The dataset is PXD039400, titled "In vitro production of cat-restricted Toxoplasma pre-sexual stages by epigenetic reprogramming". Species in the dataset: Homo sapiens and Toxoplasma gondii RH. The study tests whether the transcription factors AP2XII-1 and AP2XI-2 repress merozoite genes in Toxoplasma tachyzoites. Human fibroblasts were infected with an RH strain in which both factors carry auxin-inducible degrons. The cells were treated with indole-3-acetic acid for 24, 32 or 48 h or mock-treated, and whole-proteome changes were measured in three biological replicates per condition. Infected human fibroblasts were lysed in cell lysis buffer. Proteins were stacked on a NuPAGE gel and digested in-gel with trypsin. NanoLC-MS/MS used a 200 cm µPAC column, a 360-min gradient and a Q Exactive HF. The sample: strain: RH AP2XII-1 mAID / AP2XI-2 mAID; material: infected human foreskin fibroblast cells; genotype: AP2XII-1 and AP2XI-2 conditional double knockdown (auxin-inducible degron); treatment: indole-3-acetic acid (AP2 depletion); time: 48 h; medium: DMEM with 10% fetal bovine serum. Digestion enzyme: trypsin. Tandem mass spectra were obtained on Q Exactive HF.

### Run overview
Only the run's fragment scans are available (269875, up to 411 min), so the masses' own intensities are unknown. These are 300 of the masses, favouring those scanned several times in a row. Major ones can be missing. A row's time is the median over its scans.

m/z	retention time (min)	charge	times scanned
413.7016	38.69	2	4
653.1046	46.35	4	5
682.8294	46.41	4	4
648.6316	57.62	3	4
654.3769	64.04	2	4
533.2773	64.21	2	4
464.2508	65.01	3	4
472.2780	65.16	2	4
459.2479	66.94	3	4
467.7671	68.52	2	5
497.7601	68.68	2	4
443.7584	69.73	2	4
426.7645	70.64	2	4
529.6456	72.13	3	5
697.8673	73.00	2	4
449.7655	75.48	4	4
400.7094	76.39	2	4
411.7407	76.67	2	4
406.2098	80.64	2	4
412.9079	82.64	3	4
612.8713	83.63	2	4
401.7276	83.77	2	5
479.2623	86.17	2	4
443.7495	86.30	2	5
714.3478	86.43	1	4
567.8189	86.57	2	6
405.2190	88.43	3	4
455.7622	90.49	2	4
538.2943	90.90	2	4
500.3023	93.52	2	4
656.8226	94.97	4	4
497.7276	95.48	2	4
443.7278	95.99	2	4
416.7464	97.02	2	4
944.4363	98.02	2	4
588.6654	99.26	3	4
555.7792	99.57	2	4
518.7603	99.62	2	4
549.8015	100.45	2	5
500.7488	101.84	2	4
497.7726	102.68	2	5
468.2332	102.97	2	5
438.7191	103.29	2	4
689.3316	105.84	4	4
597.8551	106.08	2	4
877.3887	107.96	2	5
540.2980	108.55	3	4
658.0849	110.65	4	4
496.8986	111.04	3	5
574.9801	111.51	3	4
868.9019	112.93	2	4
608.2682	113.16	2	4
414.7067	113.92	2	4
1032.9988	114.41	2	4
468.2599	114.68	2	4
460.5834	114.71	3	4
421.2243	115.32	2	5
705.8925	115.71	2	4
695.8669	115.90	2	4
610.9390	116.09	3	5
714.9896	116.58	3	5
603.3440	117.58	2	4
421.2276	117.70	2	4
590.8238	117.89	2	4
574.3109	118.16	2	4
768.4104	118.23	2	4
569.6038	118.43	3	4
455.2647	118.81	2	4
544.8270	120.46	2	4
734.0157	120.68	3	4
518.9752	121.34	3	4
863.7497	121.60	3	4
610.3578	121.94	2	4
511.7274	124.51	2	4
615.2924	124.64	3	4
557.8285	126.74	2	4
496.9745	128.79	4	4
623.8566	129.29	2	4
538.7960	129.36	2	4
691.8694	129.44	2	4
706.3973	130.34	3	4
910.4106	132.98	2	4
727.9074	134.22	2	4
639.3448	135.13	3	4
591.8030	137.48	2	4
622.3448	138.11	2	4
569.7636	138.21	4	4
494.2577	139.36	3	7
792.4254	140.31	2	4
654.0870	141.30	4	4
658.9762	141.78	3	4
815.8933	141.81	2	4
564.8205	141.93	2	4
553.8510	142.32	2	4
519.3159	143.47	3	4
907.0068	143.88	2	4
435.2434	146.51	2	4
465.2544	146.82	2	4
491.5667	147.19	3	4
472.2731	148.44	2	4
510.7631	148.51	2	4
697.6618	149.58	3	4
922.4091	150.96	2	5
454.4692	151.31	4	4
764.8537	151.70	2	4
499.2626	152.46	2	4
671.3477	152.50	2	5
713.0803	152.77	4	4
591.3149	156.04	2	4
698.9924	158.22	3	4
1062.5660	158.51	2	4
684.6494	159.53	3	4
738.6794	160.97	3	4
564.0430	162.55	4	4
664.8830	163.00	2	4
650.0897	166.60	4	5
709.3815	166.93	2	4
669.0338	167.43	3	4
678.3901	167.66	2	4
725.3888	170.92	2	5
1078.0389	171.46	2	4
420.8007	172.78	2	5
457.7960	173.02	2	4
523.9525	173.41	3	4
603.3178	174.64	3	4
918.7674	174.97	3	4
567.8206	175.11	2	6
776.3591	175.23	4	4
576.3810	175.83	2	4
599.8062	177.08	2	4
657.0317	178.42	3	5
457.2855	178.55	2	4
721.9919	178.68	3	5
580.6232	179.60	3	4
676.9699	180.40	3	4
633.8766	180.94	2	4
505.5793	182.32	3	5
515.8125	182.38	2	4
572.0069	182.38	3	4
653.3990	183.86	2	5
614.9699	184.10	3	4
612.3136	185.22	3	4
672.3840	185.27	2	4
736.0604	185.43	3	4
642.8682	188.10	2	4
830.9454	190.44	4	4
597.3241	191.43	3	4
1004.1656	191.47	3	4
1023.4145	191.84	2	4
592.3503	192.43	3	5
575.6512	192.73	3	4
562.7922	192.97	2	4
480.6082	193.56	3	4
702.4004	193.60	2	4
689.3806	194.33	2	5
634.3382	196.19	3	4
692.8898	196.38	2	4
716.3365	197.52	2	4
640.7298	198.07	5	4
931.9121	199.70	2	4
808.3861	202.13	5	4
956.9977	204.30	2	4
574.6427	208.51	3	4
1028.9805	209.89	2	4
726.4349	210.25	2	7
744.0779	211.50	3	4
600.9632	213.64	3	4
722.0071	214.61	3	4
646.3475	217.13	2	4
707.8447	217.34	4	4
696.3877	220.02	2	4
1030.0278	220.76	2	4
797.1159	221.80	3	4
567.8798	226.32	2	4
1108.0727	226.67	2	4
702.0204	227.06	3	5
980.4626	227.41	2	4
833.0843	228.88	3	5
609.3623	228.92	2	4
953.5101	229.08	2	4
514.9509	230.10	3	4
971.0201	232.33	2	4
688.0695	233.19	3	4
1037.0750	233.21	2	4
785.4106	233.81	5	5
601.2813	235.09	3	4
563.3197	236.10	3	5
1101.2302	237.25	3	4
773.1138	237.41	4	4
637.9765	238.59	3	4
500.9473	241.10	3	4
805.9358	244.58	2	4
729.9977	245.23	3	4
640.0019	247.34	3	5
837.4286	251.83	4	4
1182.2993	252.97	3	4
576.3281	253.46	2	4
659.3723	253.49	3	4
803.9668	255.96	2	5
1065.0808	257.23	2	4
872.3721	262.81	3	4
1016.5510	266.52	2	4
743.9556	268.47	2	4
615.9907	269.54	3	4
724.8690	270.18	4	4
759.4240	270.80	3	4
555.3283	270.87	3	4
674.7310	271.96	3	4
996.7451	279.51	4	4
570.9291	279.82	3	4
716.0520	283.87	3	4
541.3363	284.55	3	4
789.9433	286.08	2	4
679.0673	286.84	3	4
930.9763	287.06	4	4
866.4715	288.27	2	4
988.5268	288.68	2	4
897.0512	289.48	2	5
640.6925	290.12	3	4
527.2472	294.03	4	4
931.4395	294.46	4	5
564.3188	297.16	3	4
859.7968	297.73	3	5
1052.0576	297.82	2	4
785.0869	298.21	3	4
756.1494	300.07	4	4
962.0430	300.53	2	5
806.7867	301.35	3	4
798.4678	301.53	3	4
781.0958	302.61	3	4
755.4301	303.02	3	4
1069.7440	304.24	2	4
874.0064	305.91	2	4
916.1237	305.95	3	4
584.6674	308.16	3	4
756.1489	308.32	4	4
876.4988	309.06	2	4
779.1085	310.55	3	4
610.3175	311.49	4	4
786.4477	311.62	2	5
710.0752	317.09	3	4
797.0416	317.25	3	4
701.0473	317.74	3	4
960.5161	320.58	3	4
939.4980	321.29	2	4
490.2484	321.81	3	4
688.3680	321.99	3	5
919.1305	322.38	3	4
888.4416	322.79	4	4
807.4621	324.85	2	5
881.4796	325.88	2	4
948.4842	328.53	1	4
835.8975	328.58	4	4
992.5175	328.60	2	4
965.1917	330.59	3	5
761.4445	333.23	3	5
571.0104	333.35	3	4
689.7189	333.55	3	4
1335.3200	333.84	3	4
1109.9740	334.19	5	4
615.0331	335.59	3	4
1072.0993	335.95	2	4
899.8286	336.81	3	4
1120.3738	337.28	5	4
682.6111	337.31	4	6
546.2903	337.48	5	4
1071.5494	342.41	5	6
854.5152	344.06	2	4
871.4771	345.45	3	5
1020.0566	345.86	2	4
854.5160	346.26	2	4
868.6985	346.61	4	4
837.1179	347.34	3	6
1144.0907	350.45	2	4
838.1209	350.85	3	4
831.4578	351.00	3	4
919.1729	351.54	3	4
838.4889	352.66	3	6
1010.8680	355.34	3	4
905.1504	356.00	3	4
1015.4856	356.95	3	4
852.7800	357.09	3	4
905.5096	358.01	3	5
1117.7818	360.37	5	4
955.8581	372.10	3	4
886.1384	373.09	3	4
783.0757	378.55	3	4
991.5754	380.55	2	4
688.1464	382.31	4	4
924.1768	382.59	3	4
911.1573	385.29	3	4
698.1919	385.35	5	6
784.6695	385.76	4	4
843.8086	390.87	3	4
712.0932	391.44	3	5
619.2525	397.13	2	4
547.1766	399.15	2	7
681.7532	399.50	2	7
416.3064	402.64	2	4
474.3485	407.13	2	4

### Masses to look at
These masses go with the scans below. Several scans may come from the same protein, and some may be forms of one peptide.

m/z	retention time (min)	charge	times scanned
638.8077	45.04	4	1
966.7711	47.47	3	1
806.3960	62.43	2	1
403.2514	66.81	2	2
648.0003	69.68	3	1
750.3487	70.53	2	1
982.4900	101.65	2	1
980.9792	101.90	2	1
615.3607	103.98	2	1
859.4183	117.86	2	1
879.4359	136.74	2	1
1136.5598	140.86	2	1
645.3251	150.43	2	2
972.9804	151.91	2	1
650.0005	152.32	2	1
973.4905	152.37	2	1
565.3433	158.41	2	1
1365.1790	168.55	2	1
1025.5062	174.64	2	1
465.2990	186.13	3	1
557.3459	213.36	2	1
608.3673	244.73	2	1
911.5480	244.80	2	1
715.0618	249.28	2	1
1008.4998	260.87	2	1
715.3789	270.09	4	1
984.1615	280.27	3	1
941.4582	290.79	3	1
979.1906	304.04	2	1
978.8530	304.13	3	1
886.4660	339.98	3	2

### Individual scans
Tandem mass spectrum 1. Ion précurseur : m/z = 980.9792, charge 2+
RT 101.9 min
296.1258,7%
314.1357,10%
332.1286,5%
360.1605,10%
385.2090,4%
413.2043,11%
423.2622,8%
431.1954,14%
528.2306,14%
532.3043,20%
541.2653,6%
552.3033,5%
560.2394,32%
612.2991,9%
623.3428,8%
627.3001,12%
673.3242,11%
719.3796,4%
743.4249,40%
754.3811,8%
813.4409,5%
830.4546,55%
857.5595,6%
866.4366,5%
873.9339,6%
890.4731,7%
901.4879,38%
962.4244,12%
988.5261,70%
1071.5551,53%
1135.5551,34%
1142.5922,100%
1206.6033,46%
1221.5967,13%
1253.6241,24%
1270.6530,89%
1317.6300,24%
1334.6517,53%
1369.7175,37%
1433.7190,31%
Peptide candidates:
1) VDPSEVQAM(+15.99)SASPNPFLR, 0.99
What each peak is:
296.1258,PSE-H2O internal
314.1357,PSE internal
413.2043,PSEV internal
528.2306,b5
541.2653,PSEVQ internal
612.2991,PSEVQA internal
627.3001,b6
743.4249,y6
813.4409,y7-NH3
830.4546,y7
873.9339,y16²⁺
901.4879,y8
988.5261,y9
1071.5551,y10-CH4SO
1135.5551,y10
1142.5922,y11-CH4SO
1206.6033,y11
1270.6530,y12-CH4SO
1317.6300,y12-NH3
1334.6517,y12
1369.7175,y13-CH4SO
1433.7190,y13

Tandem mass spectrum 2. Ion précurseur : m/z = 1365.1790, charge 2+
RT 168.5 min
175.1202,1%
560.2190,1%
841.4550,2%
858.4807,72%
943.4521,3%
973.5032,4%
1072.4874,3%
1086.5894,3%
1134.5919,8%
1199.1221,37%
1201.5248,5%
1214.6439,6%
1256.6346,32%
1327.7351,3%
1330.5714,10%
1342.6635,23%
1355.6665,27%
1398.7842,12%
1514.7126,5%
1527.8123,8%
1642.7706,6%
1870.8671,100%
Peptide candidates: no confident match

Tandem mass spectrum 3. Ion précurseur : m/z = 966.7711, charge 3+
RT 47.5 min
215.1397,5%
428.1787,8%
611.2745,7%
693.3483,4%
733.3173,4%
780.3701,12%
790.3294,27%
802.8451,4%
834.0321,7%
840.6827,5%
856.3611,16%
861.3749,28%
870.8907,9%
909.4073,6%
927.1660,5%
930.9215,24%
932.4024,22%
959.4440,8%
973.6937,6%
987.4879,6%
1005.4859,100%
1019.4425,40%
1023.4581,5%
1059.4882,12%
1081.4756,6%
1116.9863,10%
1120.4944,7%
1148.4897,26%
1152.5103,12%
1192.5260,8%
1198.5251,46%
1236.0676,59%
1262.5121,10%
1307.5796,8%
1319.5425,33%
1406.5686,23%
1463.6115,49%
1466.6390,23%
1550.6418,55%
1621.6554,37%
Peptide candidates:
1) GPSADPAADAGQPEAKEDADPQSTSATGEK, 0.60
What each peak is:
428.1787,b5
693.3483,y7
780.3701,y8
930.9215,y18²⁺
987.4879,y10-H2O
1005.4859,y10
1023.4581,y20²⁺
1120.4944,y11
1236.0676,y25²⁺

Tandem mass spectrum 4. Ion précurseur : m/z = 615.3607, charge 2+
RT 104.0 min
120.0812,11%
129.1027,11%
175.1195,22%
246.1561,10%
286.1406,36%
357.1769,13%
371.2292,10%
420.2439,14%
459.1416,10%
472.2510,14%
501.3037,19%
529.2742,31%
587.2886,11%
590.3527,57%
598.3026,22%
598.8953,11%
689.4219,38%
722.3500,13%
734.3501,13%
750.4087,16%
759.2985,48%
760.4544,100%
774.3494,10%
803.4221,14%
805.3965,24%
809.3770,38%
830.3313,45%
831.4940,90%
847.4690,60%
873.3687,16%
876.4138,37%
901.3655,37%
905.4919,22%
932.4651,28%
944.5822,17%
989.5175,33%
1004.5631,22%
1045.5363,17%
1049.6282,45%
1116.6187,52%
Peptide candidates:
1) LGDLAAVGLTTAK, 0.99
What each peak is:
129.1027,y1-H2O
286.1406,b3
357.1769,GDLA internal
371.2292,VGLT internal
420.2439,y4
590.3527,y6
689.4219,y7
760.4544,y8
831.4940,y9
944.5822,y10
1116.6187,y12

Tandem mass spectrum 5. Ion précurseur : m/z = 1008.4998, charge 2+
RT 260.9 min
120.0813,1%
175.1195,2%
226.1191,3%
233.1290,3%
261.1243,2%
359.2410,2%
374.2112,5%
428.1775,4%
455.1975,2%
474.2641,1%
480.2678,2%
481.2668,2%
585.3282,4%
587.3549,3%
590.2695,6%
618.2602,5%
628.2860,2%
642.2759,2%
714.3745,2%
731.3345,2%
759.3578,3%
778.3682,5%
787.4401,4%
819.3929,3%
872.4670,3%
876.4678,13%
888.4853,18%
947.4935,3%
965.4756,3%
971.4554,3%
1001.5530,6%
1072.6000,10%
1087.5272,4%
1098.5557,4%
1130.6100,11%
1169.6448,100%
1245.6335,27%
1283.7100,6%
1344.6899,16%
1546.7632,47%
Peptide candidates:
1) ELPQ(+0.98)SDVDEITAELDALR selected as M+1, 0.60
2) ELPQSDVDEITAELDALR selected as M+2, 0.30
What each peak is, assuming the first:
175.1195,y1
359.2410,y3
474.2641,y4
587.3549,y5
787.4401,y7
888.4853,y8
1001.5530,y9
1130.6100,y10
1245.6335,y11
1344.6899,y12
1546.7632,y14

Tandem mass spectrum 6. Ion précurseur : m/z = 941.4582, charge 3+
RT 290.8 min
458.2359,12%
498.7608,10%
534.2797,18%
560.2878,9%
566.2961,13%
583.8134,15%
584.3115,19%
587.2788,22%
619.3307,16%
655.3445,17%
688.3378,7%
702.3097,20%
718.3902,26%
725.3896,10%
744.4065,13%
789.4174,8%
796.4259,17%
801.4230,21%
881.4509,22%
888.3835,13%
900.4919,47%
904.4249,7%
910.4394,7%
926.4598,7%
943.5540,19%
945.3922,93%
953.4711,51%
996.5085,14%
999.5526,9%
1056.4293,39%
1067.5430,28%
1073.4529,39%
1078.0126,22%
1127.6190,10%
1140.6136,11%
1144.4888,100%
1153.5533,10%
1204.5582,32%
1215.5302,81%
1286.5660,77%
Peptide candidates:
1) AALAANAAAAAEAVAAEVAAAQGADDEGPER, 0.90
What each peak is:
458.2359,y4
566.2961,b7-NH3
587.2788,y5
702.3097,y6
725.3896,b9
796.4259,b10
888.3835,y8
945.3922,y9
996.5085,b12
1056.4293,y10-NH3
1067.5430,b13
1073.4529,y10
1144.4888,y11
1204.5582,y26-NH3²⁺
1215.5302,y12
1286.5660,y13

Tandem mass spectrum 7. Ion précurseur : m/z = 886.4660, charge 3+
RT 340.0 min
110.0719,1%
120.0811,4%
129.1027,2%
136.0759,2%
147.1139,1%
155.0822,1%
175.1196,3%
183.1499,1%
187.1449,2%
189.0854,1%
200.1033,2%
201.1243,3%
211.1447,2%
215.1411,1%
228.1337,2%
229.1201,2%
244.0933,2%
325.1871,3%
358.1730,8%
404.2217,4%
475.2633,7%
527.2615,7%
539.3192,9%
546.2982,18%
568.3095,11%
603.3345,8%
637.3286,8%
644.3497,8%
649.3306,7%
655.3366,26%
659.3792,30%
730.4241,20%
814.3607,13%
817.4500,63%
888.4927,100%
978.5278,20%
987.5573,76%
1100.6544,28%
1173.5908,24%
Peptide candidates:
1) AQGTPLSPSSQQAMTALVASALAAAASR selected as M+1, 0.98
What each peak is:
175.1196,y1
183.1499,PL-CO internal
200.1033,b2
201.1243,LS internal
211.1447,PL internal
358.1730,b4
404.2217,y4
475.2633,y5
546.2982,y6
568.3095,b6
637.3286,b7-H2O
655.3366,b7
659.3792,y7
730.4241,y8
817.4500,y9
888.4927,y10
987.5573,y11
1100.6544,y12

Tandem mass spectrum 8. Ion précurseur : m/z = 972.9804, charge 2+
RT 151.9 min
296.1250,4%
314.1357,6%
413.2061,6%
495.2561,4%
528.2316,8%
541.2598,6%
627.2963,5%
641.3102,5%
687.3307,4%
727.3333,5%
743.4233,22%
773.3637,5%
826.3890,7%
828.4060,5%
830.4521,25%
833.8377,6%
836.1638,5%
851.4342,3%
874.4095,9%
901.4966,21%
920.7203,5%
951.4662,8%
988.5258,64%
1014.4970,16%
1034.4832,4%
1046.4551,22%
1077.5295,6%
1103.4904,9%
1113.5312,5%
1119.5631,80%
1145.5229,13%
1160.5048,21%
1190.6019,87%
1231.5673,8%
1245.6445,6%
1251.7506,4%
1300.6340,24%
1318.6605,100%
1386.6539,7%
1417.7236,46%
Relative to scan 1, this peptide measures about 16.00 Da lighter. Recurring here: that scan's b5, b6, y6, y7, y8 and y9. Moved by the same mass: scan 1's y10 to 1119.5631, y11 to 1190.6019, y12 to 1318.6605, y13 to 1417.7236.
Peptide candidates:
1) VDPSEVQAMSASPNPFLR, 0.90
What each peak is:
296.1250,PSE-H2O internal
314.1357,PSE internal
413.2061,PSEV internal
528.2316,b5
541.2598,PSEVQ internal
627.2963,b6
743.4233,y6
826.3890,b8
830.4521,y7
901.4966,y8
988.5258,y9
1119.5631,y10
1190.6019,y11
1300.6340,y12-H2O
1318.6605,y12
1417.7236,y13

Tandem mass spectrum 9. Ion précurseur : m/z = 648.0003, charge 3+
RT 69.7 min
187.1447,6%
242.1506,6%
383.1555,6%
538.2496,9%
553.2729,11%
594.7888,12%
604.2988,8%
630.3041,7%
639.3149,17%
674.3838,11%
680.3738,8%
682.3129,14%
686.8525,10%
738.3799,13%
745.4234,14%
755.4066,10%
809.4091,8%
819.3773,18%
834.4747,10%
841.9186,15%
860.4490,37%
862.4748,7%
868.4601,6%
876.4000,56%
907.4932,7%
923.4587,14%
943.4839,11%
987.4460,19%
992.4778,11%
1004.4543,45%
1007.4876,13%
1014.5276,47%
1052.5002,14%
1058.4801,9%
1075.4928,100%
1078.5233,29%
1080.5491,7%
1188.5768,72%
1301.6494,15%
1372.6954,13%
Peptide candidates:
1) LQQAEALLAQGHETYNR, 0.99
What each peak is:
242.1506,b2
538.2496,y9²⁺
553.2729,y4
594.7888,y10²⁺
682.3129,y5
686.8525,y12²⁺
819.3773,y6
841.9186,y15-H2O²⁺
876.4000,y7
1004.4543,y8
1075.4928,y9
1188.5768,y10
1301.6494,y11
1372.6954,y12

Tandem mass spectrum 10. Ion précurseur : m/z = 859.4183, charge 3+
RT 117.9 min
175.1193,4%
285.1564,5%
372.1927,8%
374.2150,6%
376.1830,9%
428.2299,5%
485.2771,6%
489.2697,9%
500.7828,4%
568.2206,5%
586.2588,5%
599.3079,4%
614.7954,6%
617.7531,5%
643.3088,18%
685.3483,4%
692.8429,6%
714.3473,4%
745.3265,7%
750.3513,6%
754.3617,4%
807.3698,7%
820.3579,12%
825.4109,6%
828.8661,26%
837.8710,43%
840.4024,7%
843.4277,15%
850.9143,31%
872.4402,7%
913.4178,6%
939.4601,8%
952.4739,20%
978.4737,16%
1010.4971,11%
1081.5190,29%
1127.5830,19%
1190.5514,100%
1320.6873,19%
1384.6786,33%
Peptide candidates:
1) M(+15.99)RELHAAFANAGVPQNSSPSAAVSF selected as M+1, 0.50
2) M(+15.99)RELHAAFANAGVPQN(+0.98)SSPSAAVSF, 0.05
What each peak is, assuming the first:
614.7954,b11²⁺
643.3088,b12²⁺
692.8429,b13²⁺
754.3617,b6
825.4109,b7
1320.6873,b13-CH4SO
1384.6786,b13

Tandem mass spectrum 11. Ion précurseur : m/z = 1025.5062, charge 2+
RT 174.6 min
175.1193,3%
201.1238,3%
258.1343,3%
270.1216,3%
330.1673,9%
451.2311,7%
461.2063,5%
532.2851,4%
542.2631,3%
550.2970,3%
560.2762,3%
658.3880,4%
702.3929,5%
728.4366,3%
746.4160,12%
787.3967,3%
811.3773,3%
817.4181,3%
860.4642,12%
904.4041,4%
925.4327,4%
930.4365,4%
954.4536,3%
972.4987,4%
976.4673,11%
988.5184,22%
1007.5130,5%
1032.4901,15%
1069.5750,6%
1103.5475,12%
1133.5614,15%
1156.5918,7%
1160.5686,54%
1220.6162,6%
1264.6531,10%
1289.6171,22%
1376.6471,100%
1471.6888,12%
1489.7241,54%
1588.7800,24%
Peptide candidates:
1) SLEMVISEGDQNPVVFER selected as M+1, 0.99
What each peak is:
175.1193,y1
201.1238,b2
330.1673,b3
451.2311,y3
461.2063,b4
532.2851,y4-H2O
542.2631,b5-H2O
550.2970,y4
560.2762,b5
746.4160,y6
860.4642,y7
988.5184,y8
1103.5475,y9
1160.5686,y10
1289.6171,y11
1376.6471,y12
1489.7241,y13
1588.7800,y14

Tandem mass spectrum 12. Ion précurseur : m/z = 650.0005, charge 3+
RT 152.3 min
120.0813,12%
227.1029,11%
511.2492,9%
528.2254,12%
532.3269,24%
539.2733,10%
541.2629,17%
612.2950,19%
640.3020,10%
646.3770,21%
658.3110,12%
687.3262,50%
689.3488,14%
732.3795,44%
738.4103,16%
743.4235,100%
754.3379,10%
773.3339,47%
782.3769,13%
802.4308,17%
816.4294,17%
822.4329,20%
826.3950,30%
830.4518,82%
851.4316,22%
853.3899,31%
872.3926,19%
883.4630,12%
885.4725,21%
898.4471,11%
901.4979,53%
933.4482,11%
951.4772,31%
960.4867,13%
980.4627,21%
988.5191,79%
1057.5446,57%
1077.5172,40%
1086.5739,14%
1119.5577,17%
Peptide candidates:
1) VDPSEVQAMSASPNPFLR selected as M+3, 0.90
What each peak is:
120.0813,Imm-F
528.2254,b5
532.3269,y4
541.2629,PSEVQ internal
612.2950,PSEVQA internal
646.3770,y5
743.4235,y6
826.3950,b8
830.4518,y7
883.4630,y8-H2O
901.4979,y8
988.5191,y9
1119.5577,y10

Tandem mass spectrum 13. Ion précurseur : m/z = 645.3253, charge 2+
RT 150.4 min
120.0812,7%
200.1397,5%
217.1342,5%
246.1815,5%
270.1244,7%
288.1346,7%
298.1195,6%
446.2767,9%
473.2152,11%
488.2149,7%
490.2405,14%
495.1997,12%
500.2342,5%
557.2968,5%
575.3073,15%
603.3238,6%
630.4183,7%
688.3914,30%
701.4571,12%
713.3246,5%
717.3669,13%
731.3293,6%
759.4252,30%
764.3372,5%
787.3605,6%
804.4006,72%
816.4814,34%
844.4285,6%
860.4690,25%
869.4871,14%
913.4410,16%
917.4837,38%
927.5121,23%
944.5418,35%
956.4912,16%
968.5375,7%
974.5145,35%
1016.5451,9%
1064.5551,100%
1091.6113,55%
Peptide candidates:
1) EWNTALEDALK, 0.99
What each peak is:
288.1346,a2
298.1195,b2-H2O
473.2152,WNTA internal
557.2968,y5-H2O
575.3073,y5
688.3914,y6
759.4252,y7
860.4690,y8
956.4912,y9-H2O
974.5145,y9
Likely interfering peptide: TPFQDAALSIVK [z=2] - y2 246.1815, y6 630.4183, y7 701.4571, y8 816.4814, y9 944.5418, y10 1091.6113

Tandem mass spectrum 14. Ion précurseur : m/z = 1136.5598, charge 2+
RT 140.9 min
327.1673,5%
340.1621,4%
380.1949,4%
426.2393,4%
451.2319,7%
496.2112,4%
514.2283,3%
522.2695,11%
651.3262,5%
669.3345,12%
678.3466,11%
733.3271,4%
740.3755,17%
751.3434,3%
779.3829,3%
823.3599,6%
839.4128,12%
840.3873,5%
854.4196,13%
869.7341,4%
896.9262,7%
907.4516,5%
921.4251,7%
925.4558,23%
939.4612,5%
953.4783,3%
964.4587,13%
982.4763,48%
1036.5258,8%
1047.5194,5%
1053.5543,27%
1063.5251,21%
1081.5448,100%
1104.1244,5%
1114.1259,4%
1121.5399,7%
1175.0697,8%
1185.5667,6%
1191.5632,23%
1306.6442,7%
Peptide candidates:
1) ELHAAFANAGVPQNSSPSAAVSF, 0.99
What each peak is:
327.1673,PSAA internal
340.1621,PQN internal
380.1949,b3
426.2393,PSAAV internal
451.2319,b4
514.2283,PQNSS internal
522.2695,b5
651.3262,b6-H2O
669.3345,b6
678.3466,y7
740.3755,b7
854.4196,b8
907.4516,b9-H2O
925.4558,b9
964.4587,b10-H2O
982.4763,b10
1053.5543,a11
1063.5251,b11-H2O
1081.5448,b11
1191.5632,y12
1306.6442,b13

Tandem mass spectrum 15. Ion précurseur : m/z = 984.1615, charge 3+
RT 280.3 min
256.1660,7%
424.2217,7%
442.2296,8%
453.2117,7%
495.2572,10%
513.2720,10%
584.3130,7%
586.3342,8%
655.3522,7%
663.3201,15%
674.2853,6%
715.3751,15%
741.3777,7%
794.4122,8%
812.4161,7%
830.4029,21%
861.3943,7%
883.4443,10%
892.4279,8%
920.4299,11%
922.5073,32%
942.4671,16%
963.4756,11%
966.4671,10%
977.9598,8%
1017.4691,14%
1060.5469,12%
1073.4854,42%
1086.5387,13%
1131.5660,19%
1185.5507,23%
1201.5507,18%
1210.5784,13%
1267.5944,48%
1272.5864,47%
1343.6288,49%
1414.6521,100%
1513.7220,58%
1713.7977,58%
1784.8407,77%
Relative to scan 6, the neutral mass is about 128.11 Da heavier. Shifted by that mass: that scan's y4 to 586.3342 (y5 here), y5 to 715.3751 (y6 here), y6 to 830.4029 (y7 here), y9 to 1073.4854 (y10 here), y10 to 1201.5507 (y11 here).
Peptide candidates:
1) AALAANAAAAAEAVAAEVAAAQGADDEGPERK, 0.90
What each peak is:
256.1660,b3
495.2572,b6-NH3
586.3342,y5
663.3201,y13-H2O²⁺
715.3751,y6
830.4029,y7
942.4671,y19²⁺
977.9598,y20²⁺
1073.4854,y10
1201.5507,y11
1272.5864,y12
1343.6288,y13
1414.6521,y14
1513.7220,y15
1713.7977,y17
1784.8407,y18

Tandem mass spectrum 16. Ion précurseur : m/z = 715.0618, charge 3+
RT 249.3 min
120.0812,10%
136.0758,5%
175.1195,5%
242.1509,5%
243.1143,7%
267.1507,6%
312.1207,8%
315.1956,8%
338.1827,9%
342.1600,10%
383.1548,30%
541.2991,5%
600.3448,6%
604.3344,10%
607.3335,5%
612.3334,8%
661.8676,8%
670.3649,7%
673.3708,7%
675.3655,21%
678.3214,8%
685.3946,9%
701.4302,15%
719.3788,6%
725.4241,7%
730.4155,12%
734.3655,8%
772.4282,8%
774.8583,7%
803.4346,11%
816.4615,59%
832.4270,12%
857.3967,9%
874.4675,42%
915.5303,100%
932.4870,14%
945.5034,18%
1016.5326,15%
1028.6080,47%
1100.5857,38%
Peptide candidates:
1) LAAVAADLISTTAAAQASLAADK, 0.90
What each peak is:
242.1509,AAV internal
338.1827,y7²⁺
604.3344,y6
612.3334,b7
675.3655,y7
725.4241,b8
803.4346,y8
874.4675,y9
945.5034,y10
1016.5326,y11

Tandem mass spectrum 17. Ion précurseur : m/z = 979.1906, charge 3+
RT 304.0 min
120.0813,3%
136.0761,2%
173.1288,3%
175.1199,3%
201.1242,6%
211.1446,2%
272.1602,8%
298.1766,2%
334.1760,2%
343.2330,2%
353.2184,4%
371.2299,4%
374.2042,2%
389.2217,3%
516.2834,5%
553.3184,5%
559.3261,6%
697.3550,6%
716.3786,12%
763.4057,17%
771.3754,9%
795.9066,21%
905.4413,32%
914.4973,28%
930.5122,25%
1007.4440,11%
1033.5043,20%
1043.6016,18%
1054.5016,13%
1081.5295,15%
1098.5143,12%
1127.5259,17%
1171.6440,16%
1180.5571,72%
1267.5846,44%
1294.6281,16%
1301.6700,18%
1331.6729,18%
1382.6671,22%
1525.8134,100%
Peptide candidates:
1) SLAVYIQFLDTASPQEQLTLYHQLR selected as M+1, 0.90
What each peak is:
120.0813,Imm-F
136.0761,Imm-Y
173.1288,a2
175.1199,y1
201.1242,b2
272.1602,b3
334.1760,AVY internal
343.2330,a4
353.2184,b4-H2O
371.2299,b4
516.2834,b5-H2O
553.3184,y4
697.3550,PQEQLT internal
716.3786,y5
763.4057,y12²⁺
930.5122,y7
1043.6016,y8
1171.6440,y9
1525.8134,y12

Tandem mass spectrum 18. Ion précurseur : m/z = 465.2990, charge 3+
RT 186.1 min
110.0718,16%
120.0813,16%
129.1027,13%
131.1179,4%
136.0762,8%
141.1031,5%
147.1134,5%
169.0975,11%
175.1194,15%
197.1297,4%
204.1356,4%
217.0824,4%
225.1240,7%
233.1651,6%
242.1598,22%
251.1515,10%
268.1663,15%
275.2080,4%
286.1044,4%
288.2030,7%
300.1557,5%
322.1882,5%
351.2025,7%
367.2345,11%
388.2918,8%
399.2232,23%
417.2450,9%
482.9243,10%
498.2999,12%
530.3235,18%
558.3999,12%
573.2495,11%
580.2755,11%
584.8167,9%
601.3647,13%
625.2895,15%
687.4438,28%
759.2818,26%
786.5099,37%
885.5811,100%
Peptide candidates:
1) LQPAVVVEAVLKK, 0.99
What each peak is:
129.1027,y1-H2O
147.1134,y1
225.1240,b2-NH3
268.1663,PAV internal
275.2080,y2
300.1557,VEA internal
367.2345,PAVV internal
388.2918,y3
399.2232,VVEA internal
558.3999,y5
687.4438,y6
786.5099,y7
885.5811,y8

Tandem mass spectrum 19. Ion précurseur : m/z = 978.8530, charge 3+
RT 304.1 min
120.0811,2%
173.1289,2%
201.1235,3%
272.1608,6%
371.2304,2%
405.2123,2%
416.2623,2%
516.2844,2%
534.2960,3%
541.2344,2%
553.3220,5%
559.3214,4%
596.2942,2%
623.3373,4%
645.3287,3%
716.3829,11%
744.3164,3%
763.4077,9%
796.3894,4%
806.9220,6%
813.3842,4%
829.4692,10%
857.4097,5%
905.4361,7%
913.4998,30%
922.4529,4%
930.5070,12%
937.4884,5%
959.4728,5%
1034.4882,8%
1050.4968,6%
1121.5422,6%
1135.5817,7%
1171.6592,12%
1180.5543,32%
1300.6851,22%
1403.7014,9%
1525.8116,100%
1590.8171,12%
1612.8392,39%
Peptide candidates:
1) SLAVYIQFLDTASPQEQLTLYHQLR, 0.99
What each peak is:
120.0811,Imm-F
173.1289,a2
201.1235,b2
272.1608,b3
371.2304,b4
405.2123,YIQ internal
416.2623,y3
516.2844,b5-H2O
534.2960,b5
553.3220,y4
716.3829,y5
763.4077,y12²⁺
806.9220,y13²⁺
829.4692,y6
913.4998,y7-NH3
930.5070,y7
1135.5817,y19-H2O²⁺
1171.6592,y9
1300.6851,y10
1525.8116,y12
1612.8392,y13

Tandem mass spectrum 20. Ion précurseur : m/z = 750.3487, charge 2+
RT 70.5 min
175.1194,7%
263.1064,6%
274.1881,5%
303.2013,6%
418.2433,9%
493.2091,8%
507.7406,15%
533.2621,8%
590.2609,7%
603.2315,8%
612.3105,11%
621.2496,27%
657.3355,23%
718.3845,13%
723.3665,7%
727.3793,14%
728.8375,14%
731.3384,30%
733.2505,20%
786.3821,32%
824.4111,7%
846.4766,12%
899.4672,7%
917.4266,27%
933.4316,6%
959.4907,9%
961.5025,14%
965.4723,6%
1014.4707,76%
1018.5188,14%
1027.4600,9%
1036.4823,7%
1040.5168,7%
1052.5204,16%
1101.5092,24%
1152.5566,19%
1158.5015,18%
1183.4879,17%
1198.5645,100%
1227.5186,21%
Peptide candidates:
1) ATEPSPMEGVYYR, 0.99
What each peak is:
175.1194,y1
507.7406,y8²⁺
657.3355,y5
786.3821,y6
917.4266,y7
1014.4707,y8
1101.5092,y9
1198.5645,y10

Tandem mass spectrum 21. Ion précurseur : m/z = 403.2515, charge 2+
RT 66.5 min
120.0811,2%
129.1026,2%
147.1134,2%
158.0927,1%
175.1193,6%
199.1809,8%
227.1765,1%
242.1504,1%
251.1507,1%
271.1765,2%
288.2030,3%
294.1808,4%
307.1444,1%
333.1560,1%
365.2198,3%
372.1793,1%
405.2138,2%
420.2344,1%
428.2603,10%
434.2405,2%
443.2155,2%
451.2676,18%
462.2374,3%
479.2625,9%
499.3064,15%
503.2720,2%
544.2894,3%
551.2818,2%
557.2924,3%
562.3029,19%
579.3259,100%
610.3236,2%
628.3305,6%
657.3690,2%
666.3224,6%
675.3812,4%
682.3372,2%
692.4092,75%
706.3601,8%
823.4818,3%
Peptide candidates:
1) LLGAYLR, 0.99
What each peak is:
158.0927,y1-NH3
175.1193,y1
199.1809,a2
227.1765,b2
242.1504,LGA internal
271.1765,y2-NH3
288.2030,y2
405.2138,LGAY internal
434.2405,y3-NH3
451.2676,y3
562.3029,y5-NH3
579.3259,y5
675.3812,y6-NH3
692.4092,y6
Likely interfering peptide: GKIEEAVNAFK [z=3] - y1 147.1134, y2 294.1808, y3 365.2198, y4 479.2625, b5 557.2924, b6 628.3305

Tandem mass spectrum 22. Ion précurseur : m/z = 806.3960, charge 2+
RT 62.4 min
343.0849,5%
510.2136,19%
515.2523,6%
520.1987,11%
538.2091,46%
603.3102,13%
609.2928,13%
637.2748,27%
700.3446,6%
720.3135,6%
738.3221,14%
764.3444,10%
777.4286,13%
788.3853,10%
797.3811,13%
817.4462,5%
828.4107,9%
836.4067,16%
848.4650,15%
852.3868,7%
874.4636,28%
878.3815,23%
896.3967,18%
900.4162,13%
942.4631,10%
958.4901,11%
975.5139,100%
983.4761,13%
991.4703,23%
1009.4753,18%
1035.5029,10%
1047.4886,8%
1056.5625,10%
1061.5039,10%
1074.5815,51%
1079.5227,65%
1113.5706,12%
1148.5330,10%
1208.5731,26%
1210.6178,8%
Peptide candidates:
1) C(+39.99)GVTHVTGTLAQQEK, 0.70
What each peak is:
510.2136,a5
515.2523,y4-NH3
520.1987,b5-H2O
538.2091,b5
603.3102,y5
637.2748,b6
720.3135,b7-H2O
738.3221,b7
797.3811,precursor-H2O²⁺
817.4462,y7
874.4636,y8
878.3815,b9-H2O
896.3967,b9
958.4901,y9-NH3
975.5139,y9
991.4703,b10-H2O
1009.4753,b10
1056.5625,y10-H2O
1074.5815,y10
1208.5731,b12

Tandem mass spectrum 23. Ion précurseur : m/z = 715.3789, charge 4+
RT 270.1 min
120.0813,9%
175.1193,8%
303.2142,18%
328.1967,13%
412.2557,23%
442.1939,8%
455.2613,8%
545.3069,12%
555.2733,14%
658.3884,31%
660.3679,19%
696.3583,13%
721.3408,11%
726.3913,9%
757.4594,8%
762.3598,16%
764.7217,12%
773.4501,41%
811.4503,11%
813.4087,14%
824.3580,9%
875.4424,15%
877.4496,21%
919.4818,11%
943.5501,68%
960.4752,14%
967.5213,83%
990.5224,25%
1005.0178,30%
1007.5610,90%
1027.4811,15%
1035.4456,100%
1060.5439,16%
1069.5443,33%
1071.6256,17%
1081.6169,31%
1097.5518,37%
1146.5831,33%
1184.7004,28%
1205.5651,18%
Peptide candidates:
1) GAGGIVLPGEADLEEHELQGILELDKR, 0.90
What each peak is:
175.1193,y1
303.2142,y2
412.2557,LQGI internal
455.2613,b6
660.3679,y5
773.4501,y6
943.5501,y8
1071.6256,y9
1097.5518,y19²⁺
1184.7004,y10

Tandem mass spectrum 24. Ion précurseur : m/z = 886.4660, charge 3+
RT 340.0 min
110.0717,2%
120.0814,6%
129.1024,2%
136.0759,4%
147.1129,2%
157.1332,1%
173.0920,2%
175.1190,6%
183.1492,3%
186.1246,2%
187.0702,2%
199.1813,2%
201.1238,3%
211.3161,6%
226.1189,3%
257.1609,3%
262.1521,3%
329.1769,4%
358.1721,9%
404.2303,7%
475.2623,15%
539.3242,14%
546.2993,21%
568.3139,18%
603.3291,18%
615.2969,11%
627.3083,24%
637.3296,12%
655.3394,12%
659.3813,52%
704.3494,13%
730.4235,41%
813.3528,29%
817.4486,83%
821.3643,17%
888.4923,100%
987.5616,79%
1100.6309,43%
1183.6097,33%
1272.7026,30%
Peptide candidates:
1) AQGTPLSPSSQQAMTALVASALAAAASR selected as M+1, 0.99
What each peak is:
173.0920,TA internal
175.1190,y1
201.1238,LS internal
262.1521,y2
358.1721,b4
404.2303,y4
475.2623,y5
546.2993,y6
568.3139,b6
637.3296,b7-H2O
655.3394,b7
659.3813,y7
730.4235,y8
817.4486,y9
888.4923,y10
987.5616,y11
1100.6309,y12
1272.7026,y14

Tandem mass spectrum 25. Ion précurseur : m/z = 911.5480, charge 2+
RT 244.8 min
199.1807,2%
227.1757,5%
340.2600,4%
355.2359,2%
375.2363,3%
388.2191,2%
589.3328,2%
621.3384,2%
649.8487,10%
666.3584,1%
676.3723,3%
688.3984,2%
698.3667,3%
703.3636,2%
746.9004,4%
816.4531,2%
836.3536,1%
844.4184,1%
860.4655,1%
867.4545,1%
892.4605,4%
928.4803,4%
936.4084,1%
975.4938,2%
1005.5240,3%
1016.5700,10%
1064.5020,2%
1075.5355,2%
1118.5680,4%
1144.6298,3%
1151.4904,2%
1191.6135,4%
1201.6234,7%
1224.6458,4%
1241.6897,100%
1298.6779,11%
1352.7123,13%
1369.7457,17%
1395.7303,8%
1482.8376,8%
Peptide candidates:
1) LLLIQPQSLQVVDSIR, 0.99
What each peak is:
199.1807,a2
227.1757,b2
340.2600,b3
355.2359,LIQ internal
375.2363,y3
589.3328,y5
621.3384,y11²⁺
676.3723,y12-H2O²⁺
688.3984,y6
816.4531,y7
1016.5700,y9
1144.6298,y10
1224.6458,y11-NH3
1241.6897,y11
1352.7123,y12-NH3
1369.7457,y12
1482.8376,y13

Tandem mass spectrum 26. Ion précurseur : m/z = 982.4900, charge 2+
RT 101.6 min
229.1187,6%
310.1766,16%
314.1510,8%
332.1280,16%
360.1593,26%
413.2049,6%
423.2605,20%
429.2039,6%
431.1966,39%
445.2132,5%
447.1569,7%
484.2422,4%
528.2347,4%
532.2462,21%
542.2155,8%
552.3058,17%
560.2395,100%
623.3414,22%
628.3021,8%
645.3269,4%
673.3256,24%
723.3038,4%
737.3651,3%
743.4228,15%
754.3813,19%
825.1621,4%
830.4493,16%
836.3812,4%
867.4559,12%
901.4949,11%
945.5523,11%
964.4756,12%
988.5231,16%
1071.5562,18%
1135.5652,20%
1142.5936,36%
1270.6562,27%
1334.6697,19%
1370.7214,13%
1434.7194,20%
Peptide candidates:
1) VDPSEVQAM(+15.99)SASPNPFLR selected as M+3, 0.90
What each peak is:
528.2347,b5
743.4228,y6
830.4493,y7
901.4949,y8
988.5231,y9
1135.5652,y10
1270.6562,y12-CH4SO
1334.6697,y12

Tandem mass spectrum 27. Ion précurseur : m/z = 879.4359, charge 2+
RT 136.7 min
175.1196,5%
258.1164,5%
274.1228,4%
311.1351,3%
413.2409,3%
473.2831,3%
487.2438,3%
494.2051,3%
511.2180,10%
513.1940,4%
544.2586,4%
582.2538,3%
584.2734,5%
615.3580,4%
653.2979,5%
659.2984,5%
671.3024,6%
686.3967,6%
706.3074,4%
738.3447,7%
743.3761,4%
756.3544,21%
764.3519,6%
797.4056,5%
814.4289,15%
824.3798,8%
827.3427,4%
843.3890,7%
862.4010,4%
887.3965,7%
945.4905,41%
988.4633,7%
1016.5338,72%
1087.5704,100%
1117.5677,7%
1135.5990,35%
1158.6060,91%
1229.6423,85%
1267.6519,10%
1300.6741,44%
Peptide candidates:
1) EAEQAAAAAMQAAAAAGVR, 0.99
What each peak is:
175.1196,y1
274.1228,AAM internal
473.2831,y5
511.2180,b5-H2O
582.2538,b6-H2O
615.3580,y7
653.2979,b7-H2O
671.3024,b7
686.3967,y8
945.4905,y10
1016.5338,y11
1087.5704,y12
1158.6060,y13
1229.6423,y14
1300.6741,y15

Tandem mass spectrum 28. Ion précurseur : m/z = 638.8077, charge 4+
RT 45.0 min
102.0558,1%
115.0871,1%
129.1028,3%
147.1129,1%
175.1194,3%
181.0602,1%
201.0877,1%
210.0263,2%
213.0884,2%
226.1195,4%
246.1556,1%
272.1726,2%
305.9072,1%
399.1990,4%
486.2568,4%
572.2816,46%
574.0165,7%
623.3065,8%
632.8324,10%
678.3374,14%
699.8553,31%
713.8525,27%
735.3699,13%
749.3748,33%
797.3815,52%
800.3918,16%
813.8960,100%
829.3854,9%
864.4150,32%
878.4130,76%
Peptide candidates:
1) RGLGTRPASQGGGC(+57.02)AAEEPQPGAGDR, 0.90
What each peak is:
102.0558,Imm-E
175.1194,y1
201.0877,AE internal
226.1195,PQ internal
399.1990,y8²⁺
572.2816,y6
678.3374,b14²⁺
713.8525,b15²⁺
749.3748,b16²⁺
797.3815,y8
813.8960,b17²⁺
878.4130,b18²⁺

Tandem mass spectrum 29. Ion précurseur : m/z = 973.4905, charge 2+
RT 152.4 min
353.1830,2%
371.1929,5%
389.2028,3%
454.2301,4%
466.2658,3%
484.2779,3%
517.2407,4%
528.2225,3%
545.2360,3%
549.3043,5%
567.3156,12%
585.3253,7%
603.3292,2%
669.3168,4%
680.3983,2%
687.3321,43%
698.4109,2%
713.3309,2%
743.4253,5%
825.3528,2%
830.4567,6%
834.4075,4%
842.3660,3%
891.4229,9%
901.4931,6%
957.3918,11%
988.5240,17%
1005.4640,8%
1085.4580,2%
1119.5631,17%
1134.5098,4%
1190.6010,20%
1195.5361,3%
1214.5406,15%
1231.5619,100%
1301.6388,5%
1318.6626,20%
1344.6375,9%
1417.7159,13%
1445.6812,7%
Peptide candidates:
1) VDPSEVQAMSASPNPFLR selected as M+1, 0.90
What each peak is:
743.4253,y6
830.4567,y7
901.4931,y8
988.5240,y9
1119.5631,y10
1190.6010,y11
1301.6388,y12-NH3
1318.6626,y12
1417.7159,y13

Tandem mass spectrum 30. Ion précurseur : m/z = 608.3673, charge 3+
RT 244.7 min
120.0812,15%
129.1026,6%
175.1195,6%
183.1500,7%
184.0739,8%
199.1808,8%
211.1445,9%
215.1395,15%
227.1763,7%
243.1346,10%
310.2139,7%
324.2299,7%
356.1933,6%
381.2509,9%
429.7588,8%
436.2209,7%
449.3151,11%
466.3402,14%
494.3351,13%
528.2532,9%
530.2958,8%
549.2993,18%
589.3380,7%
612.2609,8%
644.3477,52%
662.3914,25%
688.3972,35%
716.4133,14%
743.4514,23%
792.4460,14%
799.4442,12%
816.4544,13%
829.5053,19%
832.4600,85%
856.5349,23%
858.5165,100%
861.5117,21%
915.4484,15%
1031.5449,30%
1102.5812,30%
Peptide candidates:
1) LLLIQPQSLQVVDSIR selected as M+1, 0.85
What each peak is:
175.1195,y1
199.1808,a2
227.1763,b2
589.3380,y5
688.3972,y6
799.4442,y7-NH3
816.4544,y7

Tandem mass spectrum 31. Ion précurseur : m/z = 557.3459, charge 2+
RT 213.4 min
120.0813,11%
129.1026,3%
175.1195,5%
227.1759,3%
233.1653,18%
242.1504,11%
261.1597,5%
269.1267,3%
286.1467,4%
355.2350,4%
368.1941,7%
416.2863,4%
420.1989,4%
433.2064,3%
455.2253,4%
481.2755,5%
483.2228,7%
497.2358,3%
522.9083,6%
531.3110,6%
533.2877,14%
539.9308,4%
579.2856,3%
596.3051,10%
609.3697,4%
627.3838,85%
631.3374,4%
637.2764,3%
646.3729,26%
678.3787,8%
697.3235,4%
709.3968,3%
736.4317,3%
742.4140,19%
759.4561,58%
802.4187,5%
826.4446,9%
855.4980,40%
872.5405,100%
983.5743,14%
Peptide candidates:
1) LQILLLMNR, 0.99
What each peak is:
175.1195,y1
227.1759,IL internal
242.1504,b2
355.2350,b3
420.1989,y3
533.2877,y4
646.3729,y5
759.4561,y6
872.5405,y7
983.5743,y8-NH3

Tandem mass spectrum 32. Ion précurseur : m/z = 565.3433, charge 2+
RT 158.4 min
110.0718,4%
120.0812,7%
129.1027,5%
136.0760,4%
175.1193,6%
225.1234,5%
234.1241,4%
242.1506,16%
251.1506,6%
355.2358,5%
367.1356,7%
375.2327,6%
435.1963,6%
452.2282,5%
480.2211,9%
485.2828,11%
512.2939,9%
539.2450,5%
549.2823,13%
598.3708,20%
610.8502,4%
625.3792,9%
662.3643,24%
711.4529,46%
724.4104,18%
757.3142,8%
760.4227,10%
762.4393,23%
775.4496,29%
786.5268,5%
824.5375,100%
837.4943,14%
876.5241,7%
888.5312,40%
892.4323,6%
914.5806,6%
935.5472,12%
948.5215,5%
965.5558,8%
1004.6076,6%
Compared with scan 31, this peptide measures about 15.99 Da heavier. Shared peaks include that scan's b2, b3 and y1. Moved by the same mass: that scan's y4 to 549.2823, y5 to 662.3643, y6 to 775.4496, y7 to 888.5312.
Peptide candidates:
1) LQILLLM(+15.99)NR, 0.99
What each peak is:
175.1193,y1
225.1234,b2-NH3
242.1506,b2
355.2358,b3
485.2828,y4-CH4SO
549.2823,y4
598.3708,y5-CH4SO
662.3643,y5
711.4529,y6-CH4SO
775.4496,y6
824.5375,y7-CH4SO
888.5312,y7

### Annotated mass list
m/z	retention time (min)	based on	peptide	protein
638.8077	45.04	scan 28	RGLGTRPASQGGGC(+57.02)AAEEPQPGAGDR	AP2 domain transcription factor AP2VIII-2 (V4Z6Q7)
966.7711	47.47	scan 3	GPSADPAADAGQPEAKEDADPQSTSATGEK (uncertain)	a variant or close relative of AP2 domain transcription factor AP2VIII-2 (V4Z6Q7), if the peptide is right
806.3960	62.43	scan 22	C(+39.99)GVTHVTGTLAQQEK (uncertain)	Coatomer epsilon subunit protein (B9QJQ8), if the peptide is right
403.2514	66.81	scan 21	LLGAYLR	AP2 domain transcription factor AP2VIII-2 (V4Z6Q7)
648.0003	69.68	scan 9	LQQAEALLAQGHETYNR	AP2 domain transcription factor AP2VIII-2 (V4Z6Q7)
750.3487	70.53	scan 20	ATEPSPMEGVYYR	AP2 domain transcription factor AP2VIII-2 (V4Z6Q7)
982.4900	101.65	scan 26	VDPSEVQAM(+15.99)SASPNPFLR selected as M+3	Coatomer epsilon subunit protein (B9QJQ8)
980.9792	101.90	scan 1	VDPSEVQAM(+15.99)SASPNPFLR	Coatomer epsilon subunit protein (B9QJQ8)
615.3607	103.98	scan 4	LGDLAAVGLTTAK	AP2 domain transcription factor AP2VIII-2 (V4Z6Q7)
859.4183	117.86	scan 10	M(+15.99)RELHAAFANAGVPQNSSPSAAVSF selected as M+1 (uncertain)	Coatomer epsilon subunit protein (B9QJQ8), if the peptide is right
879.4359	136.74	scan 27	EAEQAAAAAMQAAAAAGVR	AP2 domain transcription factor AP2VIII-2 (V4Z6Q7)
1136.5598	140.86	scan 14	ELHAAFANAGVPQNSSPSAAVSF	Coatomer epsilon subunit protein (B9QJQ8)
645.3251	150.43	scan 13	EWNTALEDALK	Coatomer epsilon subunit protein (B9QJQ8)
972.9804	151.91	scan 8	VDPSEVQAMSASPNPFLR	Coatomer epsilon subunit protein (B9QJQ8)
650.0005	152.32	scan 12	VDPSEVQAMSASPNPFLR selected as M+3	Coatomer epsilon subunit protein (B9QJQ8)
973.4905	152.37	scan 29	VDPSEVQAMSASPNPFLR selected as M+1	Coatomer epsilon subunit protein (B9QJQ8)
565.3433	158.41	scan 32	LQILLLM(+15.99)NR	Coatomer epsilon subunit protein (B9QJQ8)
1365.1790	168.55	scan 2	unknown	-
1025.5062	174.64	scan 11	SLEMVISEGDQNPVVFER selected as M+1	AP2 domain transcription factor AP2VIII-2 (V4Z6Q7)
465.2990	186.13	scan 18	LQPAVVVEAVLKK	AP2 domain transcription factor AP2VIII-2 (V4Z6Q7)
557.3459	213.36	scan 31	LQILLLMNR	Coatomer epsilon subunit protein (B9QJQ8)
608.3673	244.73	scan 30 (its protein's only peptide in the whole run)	LLLIQPQSLQVVDSIR selected as M+1	WD domain, G-beta repeat-containing protein (B9PY61) (rests on one peptide)
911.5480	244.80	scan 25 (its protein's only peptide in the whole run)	LLLIQPQSLQVVDSIR	WD domain, G-beta repeat-containing protein (B9PY61) (rests on one peptide)
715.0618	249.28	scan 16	LAAVAADLISTTAAAQASLAADK	AP2 domain transcription factor AP2VIII-2 (V4Z6Q7)
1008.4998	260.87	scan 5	ELPQ(+0.98)SDVDEITAELDALR selected as M+1 (uncertain)	AP2 domain transcription factor AP2VIII-2 (V4Z6Q7)
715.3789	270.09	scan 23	GAGGIVLPGEADLEEHELQGILELDKR	AP2 domain transcription factor AP2VIII-2 (V4Z6Q7)
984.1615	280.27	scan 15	AALAANAAAAAEAVAAEVAAAQGADDEGPERK	AP2 domain transcription factor AP2VIII-2 (V4Z6Q7)
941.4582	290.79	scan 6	AALAANAAAAAEAVAAEVAAAQGADDEGPER	AP2 domain transcription factor AP2VIII-2 (V4Z6Q7)
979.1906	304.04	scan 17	SLAVYIQFLDTASPQEQLTLYHQLR selected as M+1	Coatomer epsilon subunit protein (B9QJQ8)
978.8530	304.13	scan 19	SLAVYIQFLDTASPQEQLTLYHQLR	Coatomer epsilon subunit protein (B9QJQ8)
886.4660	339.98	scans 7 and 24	AQGTPLSPSSQQAMTALVASALAAAASR selected as M+1	AP2 domain transcription factor AP2VIII-2 (V4Z6Q7)

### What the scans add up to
- Scans 1, 8, 12, 13, 14, 17, 19, 26, 29, 31 and 32: 5 peptides of Coatomer epsilon subunit protein (BN1205_104190, B9QJQ8, Toxoplasma gondii). These scans cover residues 58-100, 145-153, 227-237 and 287-309 of its 309 residues. Scans 10 and 22 may belong here too.
- Scans 4, 5, 6, 7, 9, 11, 15, 16, 18, 20, 21, 23, 24, 27 and 28: 14 peptides of AP2 domain transcription factor AP2VIII-2 (BN1205_022535, V4Z6Q7, Toxoplasma gondii). These scans cover residues 185-202, 490-502, 548-582, 630-655, 809-835, 1211-1223, 1337-1343, 1412-1430, 1456-1487, 1493-1505, 1879-1901 and 2159-2186 of its 2503 residues. Scan 3 may belong here too.